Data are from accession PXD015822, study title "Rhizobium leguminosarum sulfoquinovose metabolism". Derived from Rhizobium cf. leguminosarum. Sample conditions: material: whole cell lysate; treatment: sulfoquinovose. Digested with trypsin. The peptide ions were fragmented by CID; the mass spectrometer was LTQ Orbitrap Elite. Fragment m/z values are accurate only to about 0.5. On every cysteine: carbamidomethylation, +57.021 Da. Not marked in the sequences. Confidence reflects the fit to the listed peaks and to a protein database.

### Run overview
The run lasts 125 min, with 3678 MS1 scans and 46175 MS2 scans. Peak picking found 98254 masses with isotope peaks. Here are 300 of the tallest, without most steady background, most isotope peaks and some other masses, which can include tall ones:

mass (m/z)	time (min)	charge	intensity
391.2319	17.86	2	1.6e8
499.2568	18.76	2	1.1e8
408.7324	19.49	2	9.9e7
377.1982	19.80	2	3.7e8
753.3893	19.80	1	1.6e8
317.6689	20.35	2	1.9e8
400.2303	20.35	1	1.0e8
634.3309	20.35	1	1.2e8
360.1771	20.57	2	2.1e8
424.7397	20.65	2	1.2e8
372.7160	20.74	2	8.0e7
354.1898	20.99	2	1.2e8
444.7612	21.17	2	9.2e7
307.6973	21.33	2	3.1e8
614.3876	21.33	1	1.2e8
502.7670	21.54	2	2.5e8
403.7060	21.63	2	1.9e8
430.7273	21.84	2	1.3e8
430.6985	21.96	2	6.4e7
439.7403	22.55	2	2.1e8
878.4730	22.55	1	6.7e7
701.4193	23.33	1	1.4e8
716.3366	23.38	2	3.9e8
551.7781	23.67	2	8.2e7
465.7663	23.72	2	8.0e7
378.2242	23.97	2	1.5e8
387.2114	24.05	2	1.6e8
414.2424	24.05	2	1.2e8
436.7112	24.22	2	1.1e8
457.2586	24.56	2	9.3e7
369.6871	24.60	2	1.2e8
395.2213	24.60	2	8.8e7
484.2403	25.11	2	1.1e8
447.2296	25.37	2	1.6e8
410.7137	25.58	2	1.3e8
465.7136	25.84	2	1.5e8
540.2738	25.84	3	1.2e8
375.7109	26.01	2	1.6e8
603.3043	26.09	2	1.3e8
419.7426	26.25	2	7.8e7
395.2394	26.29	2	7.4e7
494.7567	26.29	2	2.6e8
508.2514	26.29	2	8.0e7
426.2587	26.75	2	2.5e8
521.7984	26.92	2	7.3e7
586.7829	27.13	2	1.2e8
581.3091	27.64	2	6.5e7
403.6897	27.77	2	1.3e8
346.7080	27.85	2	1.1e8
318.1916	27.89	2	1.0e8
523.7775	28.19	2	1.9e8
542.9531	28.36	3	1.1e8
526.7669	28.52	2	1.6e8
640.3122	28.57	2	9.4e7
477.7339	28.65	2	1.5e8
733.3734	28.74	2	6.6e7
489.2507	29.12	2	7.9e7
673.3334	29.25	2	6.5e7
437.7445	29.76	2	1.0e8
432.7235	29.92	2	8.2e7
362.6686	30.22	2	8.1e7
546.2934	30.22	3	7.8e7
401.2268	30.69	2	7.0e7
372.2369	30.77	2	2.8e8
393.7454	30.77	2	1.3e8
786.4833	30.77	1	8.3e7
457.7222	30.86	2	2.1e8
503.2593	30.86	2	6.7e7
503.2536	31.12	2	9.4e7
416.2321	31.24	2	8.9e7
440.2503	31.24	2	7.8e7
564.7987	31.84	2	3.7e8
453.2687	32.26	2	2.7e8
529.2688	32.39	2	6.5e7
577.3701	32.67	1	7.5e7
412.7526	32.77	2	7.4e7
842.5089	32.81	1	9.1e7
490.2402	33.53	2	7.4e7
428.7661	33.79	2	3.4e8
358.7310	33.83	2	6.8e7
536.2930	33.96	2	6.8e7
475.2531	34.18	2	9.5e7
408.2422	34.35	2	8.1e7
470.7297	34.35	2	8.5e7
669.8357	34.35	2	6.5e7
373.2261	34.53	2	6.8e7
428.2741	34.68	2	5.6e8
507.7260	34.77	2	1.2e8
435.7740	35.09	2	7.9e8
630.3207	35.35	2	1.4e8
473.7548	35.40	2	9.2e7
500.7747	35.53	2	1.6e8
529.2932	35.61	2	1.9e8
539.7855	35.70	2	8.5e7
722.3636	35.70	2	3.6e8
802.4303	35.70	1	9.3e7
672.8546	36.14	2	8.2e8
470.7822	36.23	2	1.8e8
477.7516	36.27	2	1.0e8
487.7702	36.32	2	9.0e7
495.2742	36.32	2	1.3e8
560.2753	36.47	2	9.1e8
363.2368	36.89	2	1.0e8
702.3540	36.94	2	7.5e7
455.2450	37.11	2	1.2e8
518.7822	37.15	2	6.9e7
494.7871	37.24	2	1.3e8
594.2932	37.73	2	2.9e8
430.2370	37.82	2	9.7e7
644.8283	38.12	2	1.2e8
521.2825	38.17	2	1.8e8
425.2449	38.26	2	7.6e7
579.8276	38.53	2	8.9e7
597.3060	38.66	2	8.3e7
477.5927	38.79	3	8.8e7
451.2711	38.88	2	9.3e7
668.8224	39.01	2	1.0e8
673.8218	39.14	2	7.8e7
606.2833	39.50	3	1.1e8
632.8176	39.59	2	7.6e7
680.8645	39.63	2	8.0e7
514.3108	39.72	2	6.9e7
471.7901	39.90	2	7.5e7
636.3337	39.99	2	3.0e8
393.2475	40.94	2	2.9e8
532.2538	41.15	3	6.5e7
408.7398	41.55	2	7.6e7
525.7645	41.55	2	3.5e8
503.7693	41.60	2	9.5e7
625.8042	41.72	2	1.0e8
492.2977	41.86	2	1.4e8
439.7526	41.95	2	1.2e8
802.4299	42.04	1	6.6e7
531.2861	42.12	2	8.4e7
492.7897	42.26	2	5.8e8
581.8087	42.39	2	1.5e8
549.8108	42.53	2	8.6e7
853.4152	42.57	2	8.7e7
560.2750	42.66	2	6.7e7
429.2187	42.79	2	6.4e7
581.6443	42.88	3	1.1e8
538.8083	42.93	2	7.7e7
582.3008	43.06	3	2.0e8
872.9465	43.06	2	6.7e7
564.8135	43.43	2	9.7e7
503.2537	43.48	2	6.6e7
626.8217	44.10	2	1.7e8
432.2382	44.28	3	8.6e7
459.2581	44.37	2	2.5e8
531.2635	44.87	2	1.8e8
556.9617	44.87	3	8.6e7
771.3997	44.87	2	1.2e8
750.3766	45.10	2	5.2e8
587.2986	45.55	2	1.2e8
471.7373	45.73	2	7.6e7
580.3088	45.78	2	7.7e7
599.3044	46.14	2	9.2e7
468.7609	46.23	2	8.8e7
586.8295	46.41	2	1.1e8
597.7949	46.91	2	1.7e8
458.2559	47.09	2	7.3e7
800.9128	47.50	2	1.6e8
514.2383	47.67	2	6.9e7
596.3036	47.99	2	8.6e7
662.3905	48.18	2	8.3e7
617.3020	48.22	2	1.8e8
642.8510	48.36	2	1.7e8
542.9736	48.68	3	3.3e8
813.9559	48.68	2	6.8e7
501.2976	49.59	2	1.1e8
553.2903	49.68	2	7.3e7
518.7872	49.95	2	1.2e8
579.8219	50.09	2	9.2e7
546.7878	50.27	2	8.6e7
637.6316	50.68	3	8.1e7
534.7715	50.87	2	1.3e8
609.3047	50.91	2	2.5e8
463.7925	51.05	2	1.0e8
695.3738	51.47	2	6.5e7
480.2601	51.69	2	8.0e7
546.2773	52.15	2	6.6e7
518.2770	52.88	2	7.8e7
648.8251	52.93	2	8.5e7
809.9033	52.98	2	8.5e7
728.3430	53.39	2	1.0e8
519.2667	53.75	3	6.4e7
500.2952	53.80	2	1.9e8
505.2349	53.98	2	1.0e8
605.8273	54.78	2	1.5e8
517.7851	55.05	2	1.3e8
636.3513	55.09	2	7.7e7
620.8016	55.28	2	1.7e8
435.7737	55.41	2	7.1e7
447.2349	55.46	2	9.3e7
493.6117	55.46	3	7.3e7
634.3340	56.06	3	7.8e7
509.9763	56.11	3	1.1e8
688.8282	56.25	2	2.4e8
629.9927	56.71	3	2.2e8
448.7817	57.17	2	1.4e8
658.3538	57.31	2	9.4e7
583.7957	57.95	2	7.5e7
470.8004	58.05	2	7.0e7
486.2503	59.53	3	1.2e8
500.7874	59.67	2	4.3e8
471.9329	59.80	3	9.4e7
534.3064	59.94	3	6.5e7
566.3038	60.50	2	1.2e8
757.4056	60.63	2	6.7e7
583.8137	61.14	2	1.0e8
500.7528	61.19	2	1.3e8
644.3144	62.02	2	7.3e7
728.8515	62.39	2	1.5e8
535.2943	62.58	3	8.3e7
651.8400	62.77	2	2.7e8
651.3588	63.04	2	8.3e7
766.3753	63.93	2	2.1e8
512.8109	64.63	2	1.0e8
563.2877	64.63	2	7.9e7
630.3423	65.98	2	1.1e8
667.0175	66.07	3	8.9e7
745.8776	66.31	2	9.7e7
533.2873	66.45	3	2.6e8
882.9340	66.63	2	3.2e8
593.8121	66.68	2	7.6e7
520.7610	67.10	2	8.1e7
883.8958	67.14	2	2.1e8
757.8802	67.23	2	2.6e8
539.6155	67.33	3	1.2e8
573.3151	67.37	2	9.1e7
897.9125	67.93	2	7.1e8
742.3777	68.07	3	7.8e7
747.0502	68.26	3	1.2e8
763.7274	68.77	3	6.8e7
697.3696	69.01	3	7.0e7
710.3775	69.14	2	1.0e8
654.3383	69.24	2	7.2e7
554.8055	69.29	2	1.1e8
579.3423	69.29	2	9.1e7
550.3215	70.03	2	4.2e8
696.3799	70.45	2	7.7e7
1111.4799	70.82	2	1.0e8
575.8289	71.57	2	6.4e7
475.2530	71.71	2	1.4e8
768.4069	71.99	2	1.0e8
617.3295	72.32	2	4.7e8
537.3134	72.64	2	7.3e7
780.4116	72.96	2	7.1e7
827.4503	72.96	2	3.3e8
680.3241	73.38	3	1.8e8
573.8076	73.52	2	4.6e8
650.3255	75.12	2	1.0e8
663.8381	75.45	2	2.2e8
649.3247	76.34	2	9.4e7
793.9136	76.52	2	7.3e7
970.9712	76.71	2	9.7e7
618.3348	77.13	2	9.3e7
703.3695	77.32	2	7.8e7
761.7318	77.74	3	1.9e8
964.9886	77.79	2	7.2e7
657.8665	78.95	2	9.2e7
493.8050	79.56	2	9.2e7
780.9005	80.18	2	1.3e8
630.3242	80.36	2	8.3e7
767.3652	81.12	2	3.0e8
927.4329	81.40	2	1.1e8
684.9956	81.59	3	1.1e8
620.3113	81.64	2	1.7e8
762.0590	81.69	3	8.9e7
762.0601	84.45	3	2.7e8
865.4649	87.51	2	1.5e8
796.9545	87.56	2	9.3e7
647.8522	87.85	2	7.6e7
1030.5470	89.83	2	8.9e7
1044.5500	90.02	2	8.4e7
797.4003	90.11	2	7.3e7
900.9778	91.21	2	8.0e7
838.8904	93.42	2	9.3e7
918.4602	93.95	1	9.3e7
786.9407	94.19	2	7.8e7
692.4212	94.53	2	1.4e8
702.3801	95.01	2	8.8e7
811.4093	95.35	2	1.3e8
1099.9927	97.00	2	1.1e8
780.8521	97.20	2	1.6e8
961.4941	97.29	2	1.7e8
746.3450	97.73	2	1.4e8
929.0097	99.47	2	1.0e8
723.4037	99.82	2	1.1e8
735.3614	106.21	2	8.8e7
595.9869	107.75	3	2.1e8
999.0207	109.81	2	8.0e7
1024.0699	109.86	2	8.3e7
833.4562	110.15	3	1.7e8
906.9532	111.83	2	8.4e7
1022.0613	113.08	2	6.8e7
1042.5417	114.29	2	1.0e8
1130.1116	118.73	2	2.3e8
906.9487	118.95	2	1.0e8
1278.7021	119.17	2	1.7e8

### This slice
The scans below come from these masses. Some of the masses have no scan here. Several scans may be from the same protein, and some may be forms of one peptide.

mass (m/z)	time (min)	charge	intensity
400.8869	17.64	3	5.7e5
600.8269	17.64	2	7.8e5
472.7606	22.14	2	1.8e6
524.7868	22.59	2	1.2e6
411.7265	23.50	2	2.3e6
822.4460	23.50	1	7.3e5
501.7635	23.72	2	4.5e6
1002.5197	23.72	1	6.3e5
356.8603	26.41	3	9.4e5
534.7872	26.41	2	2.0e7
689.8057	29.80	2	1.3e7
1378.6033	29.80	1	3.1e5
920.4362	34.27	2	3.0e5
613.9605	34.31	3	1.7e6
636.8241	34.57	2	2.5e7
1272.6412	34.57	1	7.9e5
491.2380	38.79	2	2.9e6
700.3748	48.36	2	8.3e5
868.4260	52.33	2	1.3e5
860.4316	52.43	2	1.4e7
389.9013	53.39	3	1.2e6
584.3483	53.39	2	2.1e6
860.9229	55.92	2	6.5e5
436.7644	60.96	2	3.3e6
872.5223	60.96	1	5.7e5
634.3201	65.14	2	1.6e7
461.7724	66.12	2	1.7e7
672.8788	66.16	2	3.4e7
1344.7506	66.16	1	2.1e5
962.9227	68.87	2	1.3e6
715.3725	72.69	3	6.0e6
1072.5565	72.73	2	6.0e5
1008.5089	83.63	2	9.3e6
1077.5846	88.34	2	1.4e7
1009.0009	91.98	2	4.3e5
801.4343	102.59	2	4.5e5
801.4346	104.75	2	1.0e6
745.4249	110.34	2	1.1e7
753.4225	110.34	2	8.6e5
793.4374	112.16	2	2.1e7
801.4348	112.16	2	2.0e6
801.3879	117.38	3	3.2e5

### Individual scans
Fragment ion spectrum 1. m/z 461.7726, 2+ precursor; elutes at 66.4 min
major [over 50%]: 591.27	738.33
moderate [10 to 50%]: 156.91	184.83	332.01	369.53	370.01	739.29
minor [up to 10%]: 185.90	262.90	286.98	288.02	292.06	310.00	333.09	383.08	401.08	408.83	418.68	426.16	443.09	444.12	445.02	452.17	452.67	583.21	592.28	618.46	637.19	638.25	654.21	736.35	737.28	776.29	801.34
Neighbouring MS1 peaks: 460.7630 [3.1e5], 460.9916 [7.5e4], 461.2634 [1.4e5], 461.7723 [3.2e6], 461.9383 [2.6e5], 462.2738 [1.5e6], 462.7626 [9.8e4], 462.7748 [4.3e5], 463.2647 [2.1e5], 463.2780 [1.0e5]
Likeliest peptide: ALFPALYK
Reliability: 80%
Not ruled out: nothing close
Assignments: 591.27 [y5], 738.33 [y6 +F], 369.53 [y6^2], 426.16 [y7^2 +L], 184.83 [b2 +AL], 332.01 [b3 +F], 776.29 [b7], 292.06 [y2-H2O], 156.91 [a2], 401.08 [a4], 452.67 [parent-H2O^2], 592.28 [y5 M+1], 739.29 [y6 M+1]

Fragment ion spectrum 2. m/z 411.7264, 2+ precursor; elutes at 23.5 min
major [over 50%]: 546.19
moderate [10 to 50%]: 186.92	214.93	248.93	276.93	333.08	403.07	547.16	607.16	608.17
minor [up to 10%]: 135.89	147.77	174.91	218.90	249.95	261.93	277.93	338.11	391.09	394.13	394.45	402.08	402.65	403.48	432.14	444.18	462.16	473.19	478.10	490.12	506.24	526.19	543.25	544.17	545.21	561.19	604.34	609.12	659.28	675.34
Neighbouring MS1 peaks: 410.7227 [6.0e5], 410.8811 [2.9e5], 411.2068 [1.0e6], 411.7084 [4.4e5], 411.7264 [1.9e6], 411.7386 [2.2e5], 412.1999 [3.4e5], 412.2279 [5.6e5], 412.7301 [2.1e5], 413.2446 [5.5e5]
Likeliest peptide: YINVASR
Reliability: 99%
Not ruled out: nothing close
Assignments: 174.91 [y1 +R], 261.93 [y2 +S], 333.08 [y3 +A], 432.14 [y4 +V], 546.19 [y5 +N], 659.28 [y6 +I], 276.93 [b2 +YI], 391.09 [b3 +N], 490.12 [b4 +V], 561.19 [b5 +A], 473.19 [b4-NH3], 543.25 [b5-H2O], 544.17 [b5-NH3], 248.93 [a2], 462.16 [a4], 402.65 [parent-H2O^2], 547.16 [y5 M+1]

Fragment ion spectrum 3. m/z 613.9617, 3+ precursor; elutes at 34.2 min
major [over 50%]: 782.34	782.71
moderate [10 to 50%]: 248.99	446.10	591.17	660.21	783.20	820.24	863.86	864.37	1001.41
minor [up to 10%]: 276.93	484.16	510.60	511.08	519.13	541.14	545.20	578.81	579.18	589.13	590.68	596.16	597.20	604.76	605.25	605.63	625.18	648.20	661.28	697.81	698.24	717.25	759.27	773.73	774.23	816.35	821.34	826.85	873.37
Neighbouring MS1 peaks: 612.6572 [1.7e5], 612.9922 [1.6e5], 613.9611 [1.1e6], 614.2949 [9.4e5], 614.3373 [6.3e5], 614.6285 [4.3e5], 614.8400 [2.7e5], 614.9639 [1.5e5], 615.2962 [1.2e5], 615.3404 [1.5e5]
Likeliest peptide: LYGKEPANFCDVGGGAGK
Reliability: 99%
Not ruled out: nothing close
Assignments: 446.10 [y6], 545.20 [y7 +V], 660.21 [y8 +D], 820.24 [y9 +C], 484.16 [y10^2 +F], 541.14 [y11^2 +N], 625.18 [y13^2 +PA], 782.34 [y16^2 +GKE], 864.37 [y17^2 +Y], 276.93 [b2 +LY], 591.17 [b5 +GKE], 759.27 [b7 +PA], 873.37 [b8 +N], 510.60 [b9^2 +F], 590.68 [b10^2 +C], 648.20 [b11^2 +D], 697.81 [b12^2 +V], 717.25 [b13-H2O^2], 248.99 [a2], 661.28 [y8 M+1], 821.34 [y9 M+1]

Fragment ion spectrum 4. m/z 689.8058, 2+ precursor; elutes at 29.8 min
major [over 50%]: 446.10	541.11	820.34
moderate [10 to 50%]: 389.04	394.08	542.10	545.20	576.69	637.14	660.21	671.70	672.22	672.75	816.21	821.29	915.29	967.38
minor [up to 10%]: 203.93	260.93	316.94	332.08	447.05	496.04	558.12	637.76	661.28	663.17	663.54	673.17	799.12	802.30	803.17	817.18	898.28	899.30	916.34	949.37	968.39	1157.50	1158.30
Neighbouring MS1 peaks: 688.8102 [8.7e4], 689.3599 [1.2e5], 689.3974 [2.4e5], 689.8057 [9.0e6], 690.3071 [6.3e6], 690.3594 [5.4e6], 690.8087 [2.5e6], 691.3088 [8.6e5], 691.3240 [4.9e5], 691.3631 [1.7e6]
Relative to scan 3, this peptide measures about 461.27 Da lighter. The peaks in common include that scan's y6, y7, y8 and y9.
Likeliest peptide: EPANFCDVGGGAGK
Reliability: 99%
Not ruled out: nothing close
Assignments: 203.93 [y2 +GK], 332.08 [y4 +GA], 389.04 [y5 +G], 446.10 [y6 +G], 545.20 [y7 +V], 660.21 [y8 +D], 820.34 [y9 +C], 967.38 [y10 +F], 576.69 [y12^2 +AN], 802.30 [y9-H2O], 949.37 [y10-H2O], 394.08 [b4-H2O], 816.21 [b7-H2O], 915.29 [b8-H2O], 1157.50 [b12-H2O], 541.11 [b5-H2O or y11^2], 447.05 [y6 M+1], 661.28 [y8 M+1], 821.29 [y9 M+1], 968.39 [y10 M+1]

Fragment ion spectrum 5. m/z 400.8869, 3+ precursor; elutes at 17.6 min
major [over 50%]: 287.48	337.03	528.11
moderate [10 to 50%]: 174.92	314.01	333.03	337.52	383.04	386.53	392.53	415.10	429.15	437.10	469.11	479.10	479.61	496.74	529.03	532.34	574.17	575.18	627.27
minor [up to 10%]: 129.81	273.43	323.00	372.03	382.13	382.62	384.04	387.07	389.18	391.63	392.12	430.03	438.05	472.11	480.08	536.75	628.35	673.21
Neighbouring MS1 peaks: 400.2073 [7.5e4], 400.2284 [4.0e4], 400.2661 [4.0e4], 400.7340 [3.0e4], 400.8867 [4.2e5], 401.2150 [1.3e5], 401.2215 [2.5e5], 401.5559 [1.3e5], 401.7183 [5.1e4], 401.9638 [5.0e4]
Likeliest peptide: HAVEHVVGPQK
Reliability: 99%
Not ruled out: nothing close
Assignments: 372.03 [y3 +PQK], 429.15 [y4 +G], 627.27 [y6 +VV], 314.01 [y6^2], 383.04 [y7^2 +H], 496.74 [y9^2 +VE], 532.34 [y10^2 +A], 437.10 [b4], 574.17 [b5 +H], 287.48 [b5^2], 673.21 [b6 +V], 337.03 [b6^2], 386.53 [b7^2 +V], 415.10 [b8^2 +G], 528.11 [y5 or b10^2], 430.03 [y4 M+1], 575.18 [b5 M+1]

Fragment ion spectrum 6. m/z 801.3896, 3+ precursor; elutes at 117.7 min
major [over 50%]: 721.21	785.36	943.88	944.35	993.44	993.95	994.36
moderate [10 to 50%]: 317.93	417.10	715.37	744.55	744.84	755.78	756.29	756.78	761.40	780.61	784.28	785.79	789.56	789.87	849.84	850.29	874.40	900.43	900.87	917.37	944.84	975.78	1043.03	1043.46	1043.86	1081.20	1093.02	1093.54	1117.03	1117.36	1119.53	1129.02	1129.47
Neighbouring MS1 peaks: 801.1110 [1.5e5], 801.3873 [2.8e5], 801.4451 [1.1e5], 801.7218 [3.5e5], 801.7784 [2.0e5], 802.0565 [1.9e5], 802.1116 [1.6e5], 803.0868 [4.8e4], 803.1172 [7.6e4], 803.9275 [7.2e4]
Likeliest peptide: VAFVVSTEGGMDIEAVAHDTPEK
Reliability: 90%
Not ruled out: nothing close
Assignments: 756.78 [y14^2], 785.36 [y15^2 +G], 850.29 [y16^2 +E], 900.43 [y17^2 +T], 944.35 [y18^2 +S], 993.44 [y19^2 +V], 1043.46 [y20^2 +V], 417.10 [b4], 1129.02 [b22^2], 1119.53 [b22-H2O^2], 744.84 [y21^3 or b15-H2O^2]

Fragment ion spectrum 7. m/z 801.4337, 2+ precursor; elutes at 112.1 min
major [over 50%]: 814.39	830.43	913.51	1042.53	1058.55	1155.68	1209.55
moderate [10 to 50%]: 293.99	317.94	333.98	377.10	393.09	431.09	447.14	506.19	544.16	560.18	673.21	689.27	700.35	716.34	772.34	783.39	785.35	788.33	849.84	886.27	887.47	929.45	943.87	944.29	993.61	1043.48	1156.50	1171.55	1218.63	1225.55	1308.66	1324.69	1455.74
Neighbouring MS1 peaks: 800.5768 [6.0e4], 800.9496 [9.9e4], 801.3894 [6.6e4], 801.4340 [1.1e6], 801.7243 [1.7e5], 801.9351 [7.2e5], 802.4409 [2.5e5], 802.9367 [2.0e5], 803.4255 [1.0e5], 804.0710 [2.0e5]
Likeliest peptide: DMALLEVNPLIVM(+15.99)K
Reliability: 98%
Not ruled out: nothing close
Assignments: 293.99 [y2 +M(+15.99)K], 393.09 [y3 +V], 506.19 [y4 +I], 716.34 [y6 +PL], 830.43 [y7 +N], 929.45 [y8 +V], 1058.55 [y9 +E], 1171.55 [y10 +L], 317.94 [b3 +DMA], 431.09 [b4 +L], 544.16 [b5 +L], 673.21 [b6 +E], 772.34 [b7 +V], 886.27 [b8 +N], 1209.55 [b11 +PLI], 1308.66 [b12 +V], 1455.74 [b13 +M(+15.99)]

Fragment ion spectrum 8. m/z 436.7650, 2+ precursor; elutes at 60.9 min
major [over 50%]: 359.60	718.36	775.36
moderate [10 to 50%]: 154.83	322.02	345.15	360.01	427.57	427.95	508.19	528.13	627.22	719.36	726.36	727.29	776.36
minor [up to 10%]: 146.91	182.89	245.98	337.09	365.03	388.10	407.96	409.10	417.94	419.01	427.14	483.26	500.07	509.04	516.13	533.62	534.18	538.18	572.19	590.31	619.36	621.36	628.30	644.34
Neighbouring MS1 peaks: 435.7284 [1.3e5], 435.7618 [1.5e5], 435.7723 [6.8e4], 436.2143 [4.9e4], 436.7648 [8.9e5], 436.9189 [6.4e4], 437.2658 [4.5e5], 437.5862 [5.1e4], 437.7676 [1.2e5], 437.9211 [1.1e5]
Likeliest peptide: PGPLYVVK
Reliability: 99%
Not ruled out: nothing close
Assignments: 146.91 [y1 +K], 245.98 [y2 +V], 345.15 [y3 +V], 508.19 [y4 +Y], 621.36 [y5 +L], 718.36 [y6 +P], 359.60 [y6^2], 775.36 [y7 +G], 388.10 [y7^2], 154.83 [b2 +PG], 365.03 [b4 +PL], 528.13 [b5 +Y], 627.22 [b6 +V], 726.36 [b7 +V], 337.09 [a4], 427.57 [parent-H2O^2], 509.04 [y4 M+1], 628.30 [b6 M+1], 719.36 [y6 M+1], 727.29 [b7 M+1], 776.36 [y7 M+1]

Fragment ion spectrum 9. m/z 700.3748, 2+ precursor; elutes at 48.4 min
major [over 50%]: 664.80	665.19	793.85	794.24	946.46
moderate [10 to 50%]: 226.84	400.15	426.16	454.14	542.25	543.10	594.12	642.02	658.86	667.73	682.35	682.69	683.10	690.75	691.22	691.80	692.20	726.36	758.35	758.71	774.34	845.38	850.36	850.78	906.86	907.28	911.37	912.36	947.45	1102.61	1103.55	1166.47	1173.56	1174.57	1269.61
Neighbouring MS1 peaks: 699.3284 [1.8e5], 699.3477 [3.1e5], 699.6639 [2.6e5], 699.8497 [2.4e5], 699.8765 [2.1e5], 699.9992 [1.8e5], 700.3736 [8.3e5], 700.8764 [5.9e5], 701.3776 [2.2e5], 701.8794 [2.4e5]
Likeliest peptide: PEAGVTAADVAAISK
Reliability: 99%
Not ruled out: nothing close
Assignments: 774.34 [y8], 845.38 [y9 +A], 946.46 [y10 +T], 1102.61 [y12 +GV], 1173.56 [y13 +A], 454.14 [b5], 911.37 [b10], 1166.47 [b13 +AAI], 400.15 [y4-H2O], 794.24 [b9-H2O], 426.16 [a5], 691.22 [parent-H2O^2], 947.45 [y10 M+1], 1103.55 [y12 M+1], 1174.57 [y13 M+1]

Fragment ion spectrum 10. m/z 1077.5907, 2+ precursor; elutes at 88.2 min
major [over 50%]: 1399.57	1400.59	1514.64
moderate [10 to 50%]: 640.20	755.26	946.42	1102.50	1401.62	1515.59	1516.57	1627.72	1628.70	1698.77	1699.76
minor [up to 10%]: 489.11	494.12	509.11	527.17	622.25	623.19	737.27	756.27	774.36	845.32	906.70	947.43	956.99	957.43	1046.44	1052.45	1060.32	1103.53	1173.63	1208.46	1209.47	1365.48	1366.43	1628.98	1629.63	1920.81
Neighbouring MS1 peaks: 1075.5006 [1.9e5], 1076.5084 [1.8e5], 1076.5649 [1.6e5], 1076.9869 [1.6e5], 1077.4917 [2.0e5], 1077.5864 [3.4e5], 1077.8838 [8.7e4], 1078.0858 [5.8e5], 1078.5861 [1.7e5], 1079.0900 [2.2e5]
Against scan 9, this peptide measures about 754.43 Da heavier. Shared peaks include scan 9's y8, y9, y10, y12 and y13. Moved by the same mass: that scan's b5 to 1208.46 (b12 here), b13 to 1920.81 (b20 here).
Likeliest peptide: IQTIAIDPEAGVTAADVAAISK
Reliability: 90%
Not ruled out: nothing close
Assignments: 489.11 [y5], 774.36 [y8 +ADV], 845.32 [y9 +A], 946.42 [y10 +T], 1102.50 [y12 +GV], 1173.63 [y13 +A], 1399.57 [y15 +PE], 1514.64 [y16 +D], 1627.72 [y17 +I], 1698.77 [y18 +A], 957.43 [y20^2 +TI], 527.17 [b5], 640.20 [b6 +I], 755.26 [b7 +D], 1052.45 [b10 +PEA], 1208.46 [b12 +GV], 1920.81 [b20], 509.11 [b5-H2O], 622.25 [b6-H2O], 737.27 [b7-H2O], 947.43 [y10 M+1], 1103.53 [y12 M+1], 1209.47 [b12 M+1], 1400.59 [y15 M+1], 1515.59 [y16 M+1], 1628.70 [y17 M+1], 1699.76 [y18 M+1]

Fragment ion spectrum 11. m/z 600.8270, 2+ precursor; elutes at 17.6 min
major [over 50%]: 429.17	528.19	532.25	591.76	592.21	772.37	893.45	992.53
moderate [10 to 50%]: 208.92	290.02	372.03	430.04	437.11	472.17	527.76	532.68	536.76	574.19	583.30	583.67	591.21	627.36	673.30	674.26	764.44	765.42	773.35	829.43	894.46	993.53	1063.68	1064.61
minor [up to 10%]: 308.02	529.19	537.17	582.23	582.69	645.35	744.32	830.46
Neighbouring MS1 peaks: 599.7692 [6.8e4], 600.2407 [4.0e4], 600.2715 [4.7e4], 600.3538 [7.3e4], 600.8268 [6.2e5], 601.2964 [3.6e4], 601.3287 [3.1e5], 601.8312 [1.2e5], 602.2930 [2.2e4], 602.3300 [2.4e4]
Same neutral mass as scan 5, at another charge and at about the same time. The peaks in common include scan 5's b4, b5, b6, y3, y4, y6 and y10^2.
Likeliest peptide: HAVEHVVGPQK
Reliability: 99%
Not ruled out: nothing close
Assignments: 372.03 [y3 +PQK], 429.17 [y4 +G], 528.19 [y5 +V], 627.36 [y6 +V], 764.44 [y7 +H], 893.45 [y8 +E], 992.53 [y9 +V], 1063.68 [y10 +A], 532.25 [y10^2], 208.92 [b2 +HA], 308.02 [b3 +V], 437.11 [b4 +E], 574.19 [b5 +H], 673.30 [b6 +V], 772.37 [b7 +V], 829.43 [b8 +G], 527.76 [b10^2 +PQ], 290.02 [b3-H2O], 645.35 [a6], 744.32 [a7], 591.76 [parent-H2O^2], 430.04 [y4 M+1], 529.19 [y5 M+1], 674.26 [b6 M+1], 765.42 [y7 M+1], 773.35 [b7 M+1], 830.46 [b8 M+1], 894.46 [y8 M+1], 993.53 [y9 M+1], 1064.61 [y10 M+1]

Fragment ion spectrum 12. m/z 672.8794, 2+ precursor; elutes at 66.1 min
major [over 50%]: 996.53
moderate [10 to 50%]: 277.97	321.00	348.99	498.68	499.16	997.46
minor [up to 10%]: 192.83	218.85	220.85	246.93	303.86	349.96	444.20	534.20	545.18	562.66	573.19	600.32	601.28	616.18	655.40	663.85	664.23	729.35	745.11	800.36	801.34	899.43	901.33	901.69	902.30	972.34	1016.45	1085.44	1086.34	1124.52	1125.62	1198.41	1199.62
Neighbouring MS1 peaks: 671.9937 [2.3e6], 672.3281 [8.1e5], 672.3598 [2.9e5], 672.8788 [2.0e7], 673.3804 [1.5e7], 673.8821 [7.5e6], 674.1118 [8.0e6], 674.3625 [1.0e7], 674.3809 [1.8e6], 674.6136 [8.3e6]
Likeliest peptide: GYGAPVAEGVAILK
Reliability: 99%
Not ruled out: nothing close
Assignments: 444.20 [y4], 600.32 [y6 +GV], 729.35 [y7 +E], 800.36 [y8 +A], 899.43 [y9 +V], 996.53 [y10 +P], 498.68 [y10^2], 534.20 [y11^2 +A], 1124.52 [y12 +G], 562.66 [y12^2], 220.85 [b2 +GY], 277.97 [b3 +G], 348.99 [b4 +A], 545.18 [b6 +PV], 616.18 [b7 +A], 745.11 [b8 +E], 901.33 [b10 +GV], 972.34 [b11 +A], 1085.44 [b12 +I], 1198.41 [b13 +L], 321.00 [a4], 663.85 [parent-H2O^2], 601.28 [y6 M+1], 801.34 [y8 M+1], 997.46 [y10 M+1], 1086.34 [b12 M+1], 1125.62 [y12 M+1]

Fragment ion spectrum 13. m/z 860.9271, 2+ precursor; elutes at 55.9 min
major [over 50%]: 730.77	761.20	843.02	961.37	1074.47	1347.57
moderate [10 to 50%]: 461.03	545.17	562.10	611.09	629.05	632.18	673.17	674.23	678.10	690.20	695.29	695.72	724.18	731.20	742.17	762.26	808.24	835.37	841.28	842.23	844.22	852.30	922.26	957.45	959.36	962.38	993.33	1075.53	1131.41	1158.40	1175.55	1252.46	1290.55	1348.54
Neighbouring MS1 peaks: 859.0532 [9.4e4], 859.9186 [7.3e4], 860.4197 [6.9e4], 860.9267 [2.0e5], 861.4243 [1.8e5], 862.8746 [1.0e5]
Likeliest peptide: EMLGN(+0.98)TLVTAQTGEAGK
Reliability: 95%
Not ruled out: nothing close
Assignments: 461.03 [y5], 562.10 [y6 +T], 690.20 [y7 +Q], 761.20 [y8 +A], 961.37 [y10 +VT], 1074.47 [y11 +L], 1175.55 [y12 +T], 1290.55 [y13 +N(+0.98)], 1347.57 [y14 +G], 674.23 [y14^2], 730.77 [y15^2 +L], 545.17 [y6-NH3], 673.17 [y7-NH3], 1158.40 [y12-NH3], 629.05 [b6-H2O], 742.17 [b7-H2O], 841.28 [b8-H2O], 1131.41 [a11], 762.26 [y8 M+1], 962.38 [y10 M+1], 1075.53 [y11 M+1], 1348.54 [y14 M+1]

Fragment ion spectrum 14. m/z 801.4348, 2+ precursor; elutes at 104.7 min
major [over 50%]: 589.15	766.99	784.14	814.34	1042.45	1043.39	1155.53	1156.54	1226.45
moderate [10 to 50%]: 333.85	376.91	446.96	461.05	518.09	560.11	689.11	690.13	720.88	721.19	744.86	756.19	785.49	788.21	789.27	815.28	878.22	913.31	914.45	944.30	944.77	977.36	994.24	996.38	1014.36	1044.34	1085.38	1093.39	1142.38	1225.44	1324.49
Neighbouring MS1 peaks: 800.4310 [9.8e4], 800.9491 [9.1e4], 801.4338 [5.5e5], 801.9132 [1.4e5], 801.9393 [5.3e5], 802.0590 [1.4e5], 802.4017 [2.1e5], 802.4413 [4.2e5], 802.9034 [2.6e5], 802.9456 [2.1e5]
Likeliest peptide: DM(+15.99)ALLEVNPLIVMK
Reliability: 99%
Not ruled out: nothing close
Assignments: 376.91 [y3 +VMK], 814.34 [y7], 913.31 [y8 +V], 1042.45 [y9 +E], 1155.53 [y10 +L], 333.85 [b3 +DM(+15.99)A], 446.96 [b4 +L], 560.11 [b5 +L], 689.11 [b6 +E], 788.21 [b7 +V], 1225.44 [b11], 1324.49 [b12 +V], 815.28 [y7 M+1]

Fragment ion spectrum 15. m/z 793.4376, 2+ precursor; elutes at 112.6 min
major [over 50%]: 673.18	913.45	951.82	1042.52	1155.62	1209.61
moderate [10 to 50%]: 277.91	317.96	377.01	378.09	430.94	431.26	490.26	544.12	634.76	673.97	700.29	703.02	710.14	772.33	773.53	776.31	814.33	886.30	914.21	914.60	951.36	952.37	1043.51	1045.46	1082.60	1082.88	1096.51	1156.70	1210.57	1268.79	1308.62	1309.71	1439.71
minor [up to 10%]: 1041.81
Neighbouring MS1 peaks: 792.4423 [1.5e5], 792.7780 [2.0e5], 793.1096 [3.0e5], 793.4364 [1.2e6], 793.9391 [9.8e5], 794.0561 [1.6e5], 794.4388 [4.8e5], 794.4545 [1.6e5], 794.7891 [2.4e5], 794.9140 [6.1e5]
Against scan 7, this peptide measures about 15.99 Da lighter. Shared peaks include that scan's b3, b4, b5, b6, b7, b8, b11 and b12. Moved by the same mass: scan 7's b13 to 1439.71, y2 to 277.91, y3 to 377.01, y4 to 490.26, y6 to 700.29.
Likeliest peptide: DMALLEVNPLIVMK
Reliability: 99%
Not ruled out: nothing close
Assignments: 277.91 [y2 +MK], 377.01 [y3 +V], 490.26 [y4 +I], 700.29 [y6 +PL], 814.33 [y7 +N], 913.45 [y8 +V], 1042.52 [y9 +E], 1155.62 [y10 +L], 1268.79 [y11 +L], 634.76 [y11^2], 317.96 [b3 +DMA], 431.26 [b4 +L], 544.12 [b5 +L], 673.18 [b6 +E], 772.33 [b7 +V], 886.30 [b8 +N], 1096.51 [b10 +PL], 1209.61 [b11 +I], 1308.62 [b12 +V], 1439.71 [b13 +M], 773.53 [b7 M+1], 1043.51 [y9 M+1], 1156.70 [y10 M+1], 1210.57 [b11 M+1], 1309.71 [b12 M+1]

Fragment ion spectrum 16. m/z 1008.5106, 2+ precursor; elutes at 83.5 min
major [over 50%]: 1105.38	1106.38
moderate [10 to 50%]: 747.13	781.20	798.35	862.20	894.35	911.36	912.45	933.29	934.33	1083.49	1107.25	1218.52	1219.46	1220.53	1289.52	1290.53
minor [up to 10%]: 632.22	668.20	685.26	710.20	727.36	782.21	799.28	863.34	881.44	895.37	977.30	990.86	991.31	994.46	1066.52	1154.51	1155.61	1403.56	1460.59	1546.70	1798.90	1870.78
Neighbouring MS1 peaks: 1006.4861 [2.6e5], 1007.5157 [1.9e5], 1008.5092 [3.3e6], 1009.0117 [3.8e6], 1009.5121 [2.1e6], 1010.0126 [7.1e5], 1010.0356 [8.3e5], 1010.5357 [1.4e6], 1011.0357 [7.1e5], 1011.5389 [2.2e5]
Likeliest peptide: ILNESGLAITAADDLDDAAK
Reliability: 99%
Not ruled out: nothing close
Assignments: 632.22 [y6], 747.13 [y7 +D], 862.20 [y8 +D], 933.29 [y9 +A], 1105.38 [y11 +TA], 1218.52 [y12 +I], 1289.52 [y13 +A], 1546.70 [y16 +SGL], 727.36 [b7], 798.35 [b8 +A], 911.36 [b9 +I], 1083.49 [b11 +TA], 1154.51 [b12 +A], 1798.90 [b18], 710.20 [b7-NH3], 781.20 [b8-NH3], 894.35 [b9-NH3], 994.46 [b10-H2O], 1066.52 [b11-NH3], 782.21 [b8-NH3 M+1], 799.28 [b8 M+1], 863.34 [y8 M+1], 895.37 [b9-NH3 M+1], 912.45 [b9 M+1], 1106.38 [y11 M+1], 1219.46 [y12 M+1], 1290.53 [y13 M+1]

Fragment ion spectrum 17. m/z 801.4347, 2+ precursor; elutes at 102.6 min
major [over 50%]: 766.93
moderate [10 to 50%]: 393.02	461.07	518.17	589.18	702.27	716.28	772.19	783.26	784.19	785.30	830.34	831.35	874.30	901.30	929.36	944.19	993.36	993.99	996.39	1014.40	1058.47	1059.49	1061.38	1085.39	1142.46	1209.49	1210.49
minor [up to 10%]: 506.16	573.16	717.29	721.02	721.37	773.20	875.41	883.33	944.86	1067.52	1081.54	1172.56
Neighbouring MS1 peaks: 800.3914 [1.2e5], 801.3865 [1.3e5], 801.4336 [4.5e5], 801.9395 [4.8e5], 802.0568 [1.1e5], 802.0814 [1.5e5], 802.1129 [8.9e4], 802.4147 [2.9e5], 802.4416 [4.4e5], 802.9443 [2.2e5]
The same precursor as scan 7, but 9 min earlier. The peaks in common include scan 7's b7, b11, y3, y4, y6, y7, y8 and y9.
Likeliest peptide: DMALLEVNPLIVM(+15.99)K
Reliability: 90%
Not ruled out: nothing close
Assignments: 393.02 [y3 +VM(+15.99)K], 506.16 [y4 +I], 716.28 [y6 +PL], 830.34 [y7 +N], 929.36 [y8 +V], 1058.47 [y9 +E], 772.19 [b7], 1209.49 [b11], 773.20 [b7 M+1], 831.35 [y7 M+1]

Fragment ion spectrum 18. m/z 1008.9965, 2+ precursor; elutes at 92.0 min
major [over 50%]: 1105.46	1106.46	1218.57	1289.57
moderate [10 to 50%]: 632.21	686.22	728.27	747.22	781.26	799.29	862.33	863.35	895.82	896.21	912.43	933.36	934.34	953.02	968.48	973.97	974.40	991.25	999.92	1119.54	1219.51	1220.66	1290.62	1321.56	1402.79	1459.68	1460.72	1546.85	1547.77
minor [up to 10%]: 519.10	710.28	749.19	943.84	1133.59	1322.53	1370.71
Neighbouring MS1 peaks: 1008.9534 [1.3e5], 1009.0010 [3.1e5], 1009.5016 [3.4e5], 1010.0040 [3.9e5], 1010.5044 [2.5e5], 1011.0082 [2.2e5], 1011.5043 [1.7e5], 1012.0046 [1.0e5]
Against scan 16, this peptide measures about 0.97 Da heavier. The peaks in common include that scan's y6, y7, y8, y9, y11, y12, y13 and y16.
Likeliest peptide: ILN(+0.98)ESGLAITAADDLDDAAK
Reliability: 90%
Not ruled out: nothing close
Assignments: 519.10 [y5], 632.21 [y6 +L], 747.22 [y7 +D], 862.33 [y8 +D], 933.36 [y9 +A], 1105.46 [y11 +TA], 1218.57 [y12 +I], 1289.57 [y13 +A], 1402.79 [y14 +L], 1459.68 [y15 +G], 1546.85 [y16 +S], 895.82 [y18^2 +N(+0.98)E], 728.27 [b7], 799.29 [b8 +A], 912.43 [b9 +I], 710.28 [b7-H2O], 999.92 [parent-H2O^2], 863.35 [y8 M+1], 934.34 [y9 M+1], 1106.46 [y11 M+1], 1219.51 [y12 M+1], 1290.62 [y13 M+1], 1460.72 [y15 M+1], 1547.77 [y16 M+1]

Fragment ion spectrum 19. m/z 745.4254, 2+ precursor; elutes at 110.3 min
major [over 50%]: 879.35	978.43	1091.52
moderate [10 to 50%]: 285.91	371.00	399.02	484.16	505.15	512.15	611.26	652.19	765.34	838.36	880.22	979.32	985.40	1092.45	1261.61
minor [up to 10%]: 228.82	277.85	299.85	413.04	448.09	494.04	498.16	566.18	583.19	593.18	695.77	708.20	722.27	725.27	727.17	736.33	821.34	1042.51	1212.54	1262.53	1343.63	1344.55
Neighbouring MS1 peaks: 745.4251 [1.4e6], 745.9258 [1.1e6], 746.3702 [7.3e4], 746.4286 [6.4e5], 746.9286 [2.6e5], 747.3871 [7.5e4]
Likeliest peptide: VEGILVNIFGGIMK
Reliability: 99%
Not ruled out: nothing close
Assignments: 448.09 [y4], 505.15 [y5 +G], 652.19 [y6 +F], 765.34 [y7 +I], 879.35 [y8 +N], 978.43 [y9 +V], 1091.52 [y10 +L], 1261.61 [y12 +GI], 695.77 [y13^2 +E], 285.91 [b3 +VEG], 399.02 [b4 +I], 512.15 [b5 +L], 611.26 [b6 +V], 725.27 [b7 +N], 838.36 [b8 +I], 985.40 [b9 +F], 1042.51 [b10 +G], 1212.54 [b12 +GI], 1343.63 [b13 +M], 494.04 [b5-H2O], 593.18 [b6-H2O], 708.20 [b7-NH3], 821.34 [b8-NH3], 371.00 [a4], 484.16 [a5], 583.19 [a6], 736.33 [parent-H2O^2], 880.22 [y8 M+1], 979.32 [y9 M+1], 1092.45 [y10 M+1], 1262.53 [y12 M+1], 1344.55 [b13 M+1]

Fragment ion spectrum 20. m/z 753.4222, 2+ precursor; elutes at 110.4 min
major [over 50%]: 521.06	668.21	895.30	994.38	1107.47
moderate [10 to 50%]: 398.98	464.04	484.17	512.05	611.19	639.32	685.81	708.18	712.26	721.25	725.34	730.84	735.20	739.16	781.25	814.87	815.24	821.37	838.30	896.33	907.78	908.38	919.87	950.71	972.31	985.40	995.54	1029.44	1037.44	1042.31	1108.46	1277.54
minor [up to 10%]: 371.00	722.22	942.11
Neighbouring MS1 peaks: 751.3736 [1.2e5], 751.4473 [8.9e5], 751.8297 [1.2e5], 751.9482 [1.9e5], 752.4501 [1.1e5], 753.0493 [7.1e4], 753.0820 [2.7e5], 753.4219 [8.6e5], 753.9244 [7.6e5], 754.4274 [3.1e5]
Relative to scan 19, this peptide measures about 15.99 Da heavier. Shared peaks include scan 19's b4, b5, b6, b7, b8, b9 and b10. Moved by the same mass: that scan's y4 to 464.04, y5 to 521.06, y6 to 668.21, y7 to 781.25, y8 to 895.30.
Likeliest peptide: VEGILVNIFGGIM(+15.99)K
Reliability: 99%
Not ruled out: nothing close
Assignments: 464.04 [y4], 521.06 [y5 +G], 668.21 [y6 +F], 781.25 [y7 +I], 895.30 [y8 +N], 994.38 [y9 +V], 1107.47 [y10 +L], 1277.54 [y12 +GI], 639.32 [y12^2], 398.98 [b4], 512.05 [b5 +L], 611.19 [b6 +V], 725.34 [b7 +N], 838.30 [b8 +I], 985.40 [b9 +F], 1042.31 [b10 +G], 708.18 [b7-NH3], 821.37 [b8-NH3], 371.00 [a4], 484.17 [a5], 896.33 [y8 M+1], 995.54 [y9 M+1], 1108.46 [y10 M+1]

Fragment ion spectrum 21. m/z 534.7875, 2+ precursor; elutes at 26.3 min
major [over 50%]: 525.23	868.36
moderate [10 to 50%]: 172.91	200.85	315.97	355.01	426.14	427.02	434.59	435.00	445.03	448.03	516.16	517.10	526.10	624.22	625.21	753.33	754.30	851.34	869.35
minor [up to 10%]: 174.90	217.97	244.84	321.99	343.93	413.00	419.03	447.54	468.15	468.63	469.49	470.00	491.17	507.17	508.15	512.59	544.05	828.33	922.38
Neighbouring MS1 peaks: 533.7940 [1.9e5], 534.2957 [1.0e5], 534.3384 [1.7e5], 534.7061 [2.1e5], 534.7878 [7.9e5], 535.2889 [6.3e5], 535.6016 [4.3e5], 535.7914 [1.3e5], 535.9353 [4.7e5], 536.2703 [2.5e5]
Likeliest peptide: SIDEVVAHAK
Reliability: 99%
Not ruled out: nothing close
Assignments: 217.97 [y2 +AK], 355.01 [y3 +H], 426.14 [y4 +A], 525.23 [y5 +V], 624.22 [y6 +V], 753.33 [y7 +E], 868.36 [y8 +D], 434.59 [y8^2], 491.17 [y9^2 +I], 315.97 [b3 +SID], 445.03 [b4 +E], 544.05 [b5 +V], 851.34 [b8 +VAH], 922.38 [b9 +A], 507.17 [y5-H2O], 508.15 [y5-NH3], 172.91 [a2], 516.16 [a5], 526.10 [y5 M+1], 754.30 [y7 M+1], 869.35 [y8 M+1]

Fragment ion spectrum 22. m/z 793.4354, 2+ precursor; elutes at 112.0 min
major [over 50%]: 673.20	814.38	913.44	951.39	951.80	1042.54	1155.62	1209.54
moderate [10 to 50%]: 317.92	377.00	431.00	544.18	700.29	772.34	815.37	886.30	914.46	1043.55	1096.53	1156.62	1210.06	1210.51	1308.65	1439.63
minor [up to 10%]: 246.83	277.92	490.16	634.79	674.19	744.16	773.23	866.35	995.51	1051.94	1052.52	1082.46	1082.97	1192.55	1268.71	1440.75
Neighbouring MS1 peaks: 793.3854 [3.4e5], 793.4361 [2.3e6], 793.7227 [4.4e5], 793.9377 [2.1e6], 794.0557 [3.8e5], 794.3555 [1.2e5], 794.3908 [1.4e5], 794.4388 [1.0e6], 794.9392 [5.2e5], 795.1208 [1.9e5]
Same precursor as scan 15. Recurring here: that scan's y4, y6, y7, y8, y9, y10, y11 and y11^2.
Likeliest peptide: DMALLEVNPLIVMK
Reliability: 99%
Not ruled out: nothing close
Assignments: 277.92 [y2 +MK], 377.00 [y3 +V], 490.16 [y4 +I], 700.29 [y6 +PL], 814.38 [y7 +N], 913.44 [y8 +V], 1042.54 [y9 +E], 1155.62 [y10 +L], 1268.71 [y11 +L], 634.79 [y11^2], 246.83 [b2 +DM], 317.92 [b3 +A], 431.00 [b4 +L], 544.18 [b5 +L], 673.20 [b6 +E], 772.34 [b7 +V], 886.30 [b8 +N], 1096.53 [b10 +PL], 1209.54 [b11 +I], 1308.65 [b12 +V], 1439.63 [b13 +M], 1192.55 [b11-NH3], 744.16 [a7], 674.19 [b6 M+1], 773.23 [b7 M+1], 815.37 [y7 M+1], 914.46 [y8 M+1], 1043.55 [y9 M+1], 1156.62 [y10 M+1], 1440.75 [b13 M+1]

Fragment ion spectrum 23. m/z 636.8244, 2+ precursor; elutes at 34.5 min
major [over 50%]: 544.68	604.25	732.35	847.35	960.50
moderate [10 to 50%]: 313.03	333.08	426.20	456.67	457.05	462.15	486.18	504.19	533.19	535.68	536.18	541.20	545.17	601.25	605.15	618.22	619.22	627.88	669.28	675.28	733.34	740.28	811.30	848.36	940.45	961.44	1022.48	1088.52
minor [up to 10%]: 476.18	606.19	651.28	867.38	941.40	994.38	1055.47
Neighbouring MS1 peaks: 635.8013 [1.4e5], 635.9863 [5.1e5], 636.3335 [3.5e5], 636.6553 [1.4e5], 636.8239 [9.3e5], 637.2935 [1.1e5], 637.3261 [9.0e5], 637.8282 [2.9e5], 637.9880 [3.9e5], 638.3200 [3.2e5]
Likeliest peptide: ALQLDGAAAEDAK
Reliability: 99%
Not ruled out: nothing close
Assignments: 333.08 [y3 +DAK], 462.15 [y4 +E], 533.19 [y5 +A], 604.25 [y6 +A], 675.28 [y7 +A], 732.35 [y8 +G], 847.35 [y9 +D], 960.50 [y10 +L], 1088.52 [y11 +Q], 544.68 [y11^2], 601.25 [y12^2 +L], 313.03 [b3 +ALQ], 426.20 [b4 +L], 541.20 [b5 +D], 669.28 [b7 +GA], 740.28 [b8 +A], 811.30 [b9 +A], 940.45 [b10 +E], 1055.47 [b11 +D], 651.28 [b7-H2O], 627.88 [parent-H2O^2], 605.15 [y6 M+1], 733.34 [y8 M+1], 848.36 [y9 M+1], 941.40 [b10 M+1], 961.44 [y10 M+1]

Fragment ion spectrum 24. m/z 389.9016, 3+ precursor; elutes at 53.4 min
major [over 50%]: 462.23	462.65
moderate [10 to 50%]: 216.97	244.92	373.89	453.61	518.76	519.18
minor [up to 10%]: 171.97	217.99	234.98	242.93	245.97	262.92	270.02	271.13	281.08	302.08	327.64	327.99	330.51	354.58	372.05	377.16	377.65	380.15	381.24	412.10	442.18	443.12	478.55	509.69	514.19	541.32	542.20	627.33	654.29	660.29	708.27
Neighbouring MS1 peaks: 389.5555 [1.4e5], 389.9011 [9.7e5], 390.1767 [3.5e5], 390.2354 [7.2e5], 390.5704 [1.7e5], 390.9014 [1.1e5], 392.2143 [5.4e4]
Likeliest peptide: MIGLVLVTHGK
Reliability: 99%
Not ruled out: nothing close
Assignments: 442.18 [y4], 541.32 [y5 +V], 271.13 [y5^2], 654.29 [y6 +L], 327.64 [y6^2], 462.23 [y9^2 +GLV], 518.76 [y10^2 +I], 244.92 [b2 +MI], 514.19 [b5 +GLV], 627.33 [b6 +L], 216.97 [a2], 453.61 [y9-NH3^2 or y9-H2O^2], 443.12 [y4 M+1], 542.20 [y5 M+1]

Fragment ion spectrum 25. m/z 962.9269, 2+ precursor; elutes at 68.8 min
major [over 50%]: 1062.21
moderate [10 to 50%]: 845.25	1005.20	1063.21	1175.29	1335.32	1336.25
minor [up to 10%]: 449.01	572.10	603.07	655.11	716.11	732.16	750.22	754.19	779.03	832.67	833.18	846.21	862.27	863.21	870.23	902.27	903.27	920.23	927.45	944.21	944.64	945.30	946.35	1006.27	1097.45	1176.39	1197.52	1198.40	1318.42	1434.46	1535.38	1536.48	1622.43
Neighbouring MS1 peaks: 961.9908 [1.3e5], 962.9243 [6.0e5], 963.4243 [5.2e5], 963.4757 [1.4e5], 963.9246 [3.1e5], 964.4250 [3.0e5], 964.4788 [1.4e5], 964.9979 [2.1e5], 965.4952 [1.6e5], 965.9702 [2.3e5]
Likeliest peptide: FIETVCIGPEDDMDQR
Reliability: 99%
Not ruled out: nothing close
Assignments: 779.03 [y6], 1005.20 [y8 +PE], 1062.21 [y9 +G], 1175.29 [y10 +I], 1335.32 [y11 +C], 1434.46 [y12 +V], 1535.38 [y13 +T], 832.67 [y14^2 +E], 750.22 [b6], 863.21 [b7 +I], 920.23 [b8 +G], 1622.43 [b14], 1318.42 [y11-NH3], 572.10 [b5-H2O], 732.16 [b6-H2O], 845.25 [b7-H2O], 902.27 [b8-H2O], 1006.27 [y8 M+1], 1063.21 [y9 M+1], 1176.39 [y10 M+1], 1336.25 [y11 M+1], 1536.48 [y13 M+1]

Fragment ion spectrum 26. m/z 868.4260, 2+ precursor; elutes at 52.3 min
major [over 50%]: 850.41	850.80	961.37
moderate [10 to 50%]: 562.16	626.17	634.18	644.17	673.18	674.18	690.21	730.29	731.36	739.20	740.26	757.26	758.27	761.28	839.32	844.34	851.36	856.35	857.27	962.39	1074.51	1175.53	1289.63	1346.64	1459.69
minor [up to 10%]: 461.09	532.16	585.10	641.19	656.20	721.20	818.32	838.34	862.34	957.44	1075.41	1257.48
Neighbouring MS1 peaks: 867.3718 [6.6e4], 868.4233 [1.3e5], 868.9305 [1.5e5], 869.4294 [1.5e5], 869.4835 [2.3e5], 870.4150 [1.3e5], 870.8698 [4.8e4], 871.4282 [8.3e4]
Relative to scan 13, the neutral mass is about 15.00 Da heavier. The peaks in common include that scan's y5, y6, y7, y8, y10, y11, y12 and y15^2.
Likeliest peptide: EM(+15.99)LGNTLVTAQTGEAGK
Reliability: 99%
Not ruled out: nothing close
Assignments: 461.09 [y5], 562.16 [y6 +T], 690.21 [y7 +Q], 761.28 [y8 +A], 862.34 [y9 +T], 961.37 [y10 +V], 1074.51 [y11 +L], 1175.53 [y12 +T], 1289.63 [y13 +N], 1346.64 [y14 +G], 1459.69 [y15 +L], 730.29 [y15^2], 673.18 [y7-NH3], 844.34 [y9-H2O], 644.17 [b6-H2O], 757.26 [b7-H2O], 856.35 [b8-H2O], 857.27 [b8-NH3], 957.44 [b9-H2O], 1257.48 [b12-H2O], 634.18 [a6], 962.39 [y10 M+1], 1075.41 [y11 M+1]

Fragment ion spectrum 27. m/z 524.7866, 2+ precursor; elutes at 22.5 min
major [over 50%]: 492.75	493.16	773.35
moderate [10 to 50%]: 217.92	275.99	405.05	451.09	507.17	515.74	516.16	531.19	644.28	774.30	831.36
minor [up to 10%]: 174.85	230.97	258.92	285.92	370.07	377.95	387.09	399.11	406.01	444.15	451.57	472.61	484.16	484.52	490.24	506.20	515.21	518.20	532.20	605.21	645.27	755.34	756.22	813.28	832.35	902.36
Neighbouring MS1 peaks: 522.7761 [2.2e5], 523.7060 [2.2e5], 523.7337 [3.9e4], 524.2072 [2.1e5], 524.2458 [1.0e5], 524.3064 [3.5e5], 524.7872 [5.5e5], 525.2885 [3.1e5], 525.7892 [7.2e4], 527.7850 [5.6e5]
Likeliest peptide: FKELSPEAK
Reliability: 99%
Not ruled out: nothing close
Assignments: 217.92 [y2 +AK], 444.15 [y4 +PE], 531.19 [y5 +S], 644.28 [y6 +L], 773.35 [y7 +E], 451.09 [y8^2 +K], 275.99 [b2 +FK], 405.05 [b3 +E], 518.20 [b4 +L], 605.21 [b5 +S], 831.36 [b7 +PE], 902.36 [b8 +A], 755.34 [y7-H2O], 258.92 [b2-NH3], 813.28 [b7-H2O], 490.24 [a4], 515.74 [parent-H2O^2], 406.01 [b3 M+1], 532.20 [y5 M+1], 645.27 [y6 M+1], 774.30 [y7 M+1], 832.35 [b7 M+1]

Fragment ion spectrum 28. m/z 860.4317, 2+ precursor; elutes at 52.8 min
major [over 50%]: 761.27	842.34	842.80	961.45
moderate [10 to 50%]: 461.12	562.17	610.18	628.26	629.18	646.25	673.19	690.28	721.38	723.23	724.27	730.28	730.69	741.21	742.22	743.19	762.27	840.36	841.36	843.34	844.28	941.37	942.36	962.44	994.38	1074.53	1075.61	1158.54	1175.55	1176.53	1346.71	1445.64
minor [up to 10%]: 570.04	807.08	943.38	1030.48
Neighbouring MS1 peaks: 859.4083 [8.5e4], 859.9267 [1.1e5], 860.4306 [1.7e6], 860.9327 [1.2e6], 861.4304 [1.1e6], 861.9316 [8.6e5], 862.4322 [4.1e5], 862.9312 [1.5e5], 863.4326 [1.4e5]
Compared with scan 13, this peptide measures about 0.99 Da lighter. Recurring here: that scan's y5, y6, y7, y8, y10, y11, y12 and y15^2.
Likeliest peptide: EMLGNTLVTAQTGEAGK
Reliability: 99%
Not ruled out: nothing close
Assignments: 461.12 [y5], 562.17 [y6 +T], 690.28 [y7 +Q], 761.27 [y8 +A], 961.45 [y10 +VT], 1074.53 [y11 +L], 1175.55 [y12 +T], 1346.71 [y14 +GN], 730.28 [y15^2 +L], 646.25 [b6], 1030.48 [b10], 1158.54 [b11 +Q], 1445.64 [b14 +TGE], 673.19 [y7-NH3], 721.38 [y15-H2O^2], 628.26 [b6-H2O], 741.21 [b7-H2O], 742.22 [b7-NH3], 840.36 [b8-H2O], 841.36 [b8-NH3], 941.37 [b9-H2O], 942.36 [b9-NH3], 743.19 [b7-NH3 M+1], 762.27 [y8 M+1], 962.44 [y10 M+1], 1075.61 [y11 M+1], 1176.53 [y12 M+1]

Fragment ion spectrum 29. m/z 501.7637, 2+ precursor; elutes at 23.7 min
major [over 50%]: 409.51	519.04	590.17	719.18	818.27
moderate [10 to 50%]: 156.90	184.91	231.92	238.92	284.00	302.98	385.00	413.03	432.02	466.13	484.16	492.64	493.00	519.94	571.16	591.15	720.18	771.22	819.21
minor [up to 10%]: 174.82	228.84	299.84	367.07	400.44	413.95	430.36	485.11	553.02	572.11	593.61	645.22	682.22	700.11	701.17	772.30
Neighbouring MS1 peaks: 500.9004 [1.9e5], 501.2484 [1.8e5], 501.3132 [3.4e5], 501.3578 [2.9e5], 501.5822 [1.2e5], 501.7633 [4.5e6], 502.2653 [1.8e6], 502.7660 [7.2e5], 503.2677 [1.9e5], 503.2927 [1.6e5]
Likeliest peptide: ALVEASEAGR
Reliability: 99%
Not ruled out: nothing close
Assignments: 174.82 [y1 +R], 231.92 [y2 +G], 302.98 [y3 +A], 432.02 [y4 +E], 519.04 [y5 +S], 590.17 [y6 +A], 719.18 [y7 +E], 818.27 [y8 +V], 409.51 [y8^2], 184.91 [b2 +AL], 284.00 [b3 +V], 413.03 [b4 +E], 484.16 [b5 +A], 571.16 [b6 +S], 700.11 [b7 +E], 771.22 [b8 +A], 553.02 [b6-H2O], 682.22 [b7-H2O], 385.00 [a4], 156.90 [y1-H2O or a2], 466.13 [b5-H2O or y9^2], 492.64 [parent-H2O^2], 485.11 [b5 M+1], 519.94 [y5 M+1], 591.15 [y6 M+1], 720.18 [y7 M+1], 772.30 [b8 M+1], 819.21 [y8 M+1]

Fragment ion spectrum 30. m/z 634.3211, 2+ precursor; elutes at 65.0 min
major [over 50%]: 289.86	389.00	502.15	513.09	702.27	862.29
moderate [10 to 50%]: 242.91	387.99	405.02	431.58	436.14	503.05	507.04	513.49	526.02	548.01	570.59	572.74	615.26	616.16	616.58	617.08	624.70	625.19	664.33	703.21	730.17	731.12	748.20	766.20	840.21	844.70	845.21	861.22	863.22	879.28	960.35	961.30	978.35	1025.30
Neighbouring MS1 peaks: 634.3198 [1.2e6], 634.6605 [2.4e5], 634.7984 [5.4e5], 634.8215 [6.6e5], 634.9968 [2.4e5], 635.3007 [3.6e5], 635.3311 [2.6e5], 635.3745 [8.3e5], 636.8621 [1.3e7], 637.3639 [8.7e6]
Likeliest peptide: ELYCSILVDR
Reliability: 50%
Not ruled out: ELYCSLLVDR - 50%
Mass alone cannot separate the I and L versions.
Assignments for the first candidate: 289.86 [y2 +DR], 389.00 [y3 +V], 502.15 [y4 +L], 615.26 [y5 +I], 702.27 [y6 +S], 862.29 [y7 +C], 431.58 [y7^2], 1025.30 [y8 +Y], 513.09 [y8^2], 242.91 [b2 +EL], 766.20 [b6], 879.28 [b7 +L], 978.35 [b8 +V], 387.99 [b3-H2O], 548.01 [b4-H2O], 748.20 [b6-H2O], 861.22 [b7-H2O], 960.35 [b8-H2O], 625.19 [parent-H2O^2], 503.05 [y4 M+1], 703.21 [y6 M+1], 863.22 [y7 M+1], 961.30 [b8-H2O M+1]

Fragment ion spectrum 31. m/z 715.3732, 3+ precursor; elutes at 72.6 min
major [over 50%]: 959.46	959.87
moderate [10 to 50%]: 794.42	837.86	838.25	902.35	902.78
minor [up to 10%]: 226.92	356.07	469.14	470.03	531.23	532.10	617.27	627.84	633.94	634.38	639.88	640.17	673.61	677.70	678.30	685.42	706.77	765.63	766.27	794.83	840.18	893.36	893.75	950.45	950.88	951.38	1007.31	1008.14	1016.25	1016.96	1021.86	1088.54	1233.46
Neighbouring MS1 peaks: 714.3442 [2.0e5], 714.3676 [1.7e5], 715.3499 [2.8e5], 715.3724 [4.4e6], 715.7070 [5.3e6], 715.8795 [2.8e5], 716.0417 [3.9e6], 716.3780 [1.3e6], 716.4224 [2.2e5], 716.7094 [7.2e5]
Likeliest peptide: ILNESGLAITAADDLDDAAKK
Reliability: 99%
Not ruled out: nothing close
Assignments: 531.23 [y10^2], 1233.46 [y12 +TA], 766.27 [y15^2 +LAI], 794.42 [y16^2 +G], 837.86 [y17^2 +S], 902.35 [y18^2 +E], 959.46 [y19^2 +N], 640.17 [y19^3], 1016.25 [y20^2 +L], 677.70 [y20^3], 950.45 [y19-H2O^2]

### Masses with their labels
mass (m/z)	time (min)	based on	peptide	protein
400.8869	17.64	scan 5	HAVEHVVGPQK	PTS fructose transporter subunit IIA (A0A154IRA7)
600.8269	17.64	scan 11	HAVEHVVGPQK	PTS fructose transporter subunit IIA (A0A154IRA7)
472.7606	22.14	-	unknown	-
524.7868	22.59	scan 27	FKELSPEAK	sucC
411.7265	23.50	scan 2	YINVASR	PTS fructose transporter subunit IIA (A0A154IRA7)
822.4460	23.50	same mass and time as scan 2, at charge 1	YINVASR	PTS fructose transporter subunit IIA (A0A154IRA7)
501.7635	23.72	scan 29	ALVEASEAGR	PTS fructose transporter subunit IIA (A0A154IRA7)
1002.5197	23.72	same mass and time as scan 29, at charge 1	ALVEASEAGR	PTS fructose transporter subunit IIA (A0A154IRA7)
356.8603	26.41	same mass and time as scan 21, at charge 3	SIDEVVAHAK	a variant or close relative of sucC
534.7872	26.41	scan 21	SIDEVVAHAK	a variant or close relative of sucC
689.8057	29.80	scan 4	EPANFCDVGGGAGK	sucC
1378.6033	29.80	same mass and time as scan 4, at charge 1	EPANFCDVGGGAGK	sucC
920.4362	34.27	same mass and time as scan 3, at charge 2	LYGKEPANFCDVGGGAGK	sucC
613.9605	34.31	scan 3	LYGKEPANFCDVGGGAGK	sucC
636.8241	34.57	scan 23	ALQLDGAAAEDAK	sucC
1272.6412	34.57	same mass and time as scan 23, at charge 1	ALQLDGAAAEDAK	sucC
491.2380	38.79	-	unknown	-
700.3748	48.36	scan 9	PEAGVTAADVAAISK	sucC
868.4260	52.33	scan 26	EM(+15.99)LGNTLVTAQTGEAGK	a variant or close relative of sucC
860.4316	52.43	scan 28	EMLGNTLVTAQTGEAGK	a variant or close relative of sucC
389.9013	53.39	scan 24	MIGLVLVTHGK	PTS fructose transporter subunit IIA (A0A154IRA7)
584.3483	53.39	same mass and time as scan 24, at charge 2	MIGLVLVTHGK	PTS fructose transporter subunit IIA (A0A154IRA7)
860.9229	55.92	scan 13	EMLGN(+0.98)TLVTAQTGEAGK	a variant or close relative of sucC
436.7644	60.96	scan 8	PGPLYVVK	sucC
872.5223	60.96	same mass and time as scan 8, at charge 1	PGPLYVVK	sucC
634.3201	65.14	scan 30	ELYCSILVDR (I or L uncertain)	sucC
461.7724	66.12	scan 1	ALFPALYK (uncertain)	a variant or close relative of sucC, if the peptide is right
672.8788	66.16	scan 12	GYGAPVAEGVAILK	sucC
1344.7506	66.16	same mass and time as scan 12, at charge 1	GYGAPVAEGVAILK	sucC
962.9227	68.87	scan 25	FIETVCIGPEDDMDQR	PTS fructose transporter subunit IIA (A0A154IRA7)
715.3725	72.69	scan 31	ILNESGLAITAADDLDDAAKK	sucC
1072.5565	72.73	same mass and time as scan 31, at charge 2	ILNESGLAITAADDLDDAAKK	sucC
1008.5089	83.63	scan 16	ILNESGLAITAADDLDDAAK	sucC
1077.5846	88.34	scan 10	IQTIAIDPEAGVTAADVAAISK	sucC
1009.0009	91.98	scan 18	ILN(+0.98)ESGLAITAADDLDDAAK	sucC
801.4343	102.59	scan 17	DMALLEVNPLIVM(+15.99)K	sucC
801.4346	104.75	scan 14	DM(+15.99)ALLEVNPLIVMK	sucC
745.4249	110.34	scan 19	VEGILVNIFGGIMK	sucC
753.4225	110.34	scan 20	VEGILVNIFGGIM(+15.99)K	sucC
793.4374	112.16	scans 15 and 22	DMALLEVNPLIVMK	sucC
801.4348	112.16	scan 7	DMALLEVNPLIVM(+15.99)K	sucC
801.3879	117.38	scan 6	VAFVVSTEGGMDIEAVAHDTPEK	sucC

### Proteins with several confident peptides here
- Scans 2, 5, 11, 24, 25 and 29: 5 peptides of PTS fructose transporter subunit IIA (A4A59_07690, A0A154IRA7, Rhizobium leguminosarum). These scans cover residues 1-11, 18-44, 111-120 and 122-128 of its 133 residues.
- Scans 3, 4, 6, 7, 8, 9, 10, 12, 13, 14, 15, 16, 17, 18, 19, 20, 21, 22, 23, 26, 27, 28, 30 and 31: 16 peptides of Succinate--CoA ligase [ADP-forming] subunit beta (sucC, B5ZSR9, Rhizobium leguminosarum) or of its close relatives. Scan 1 may belong here too.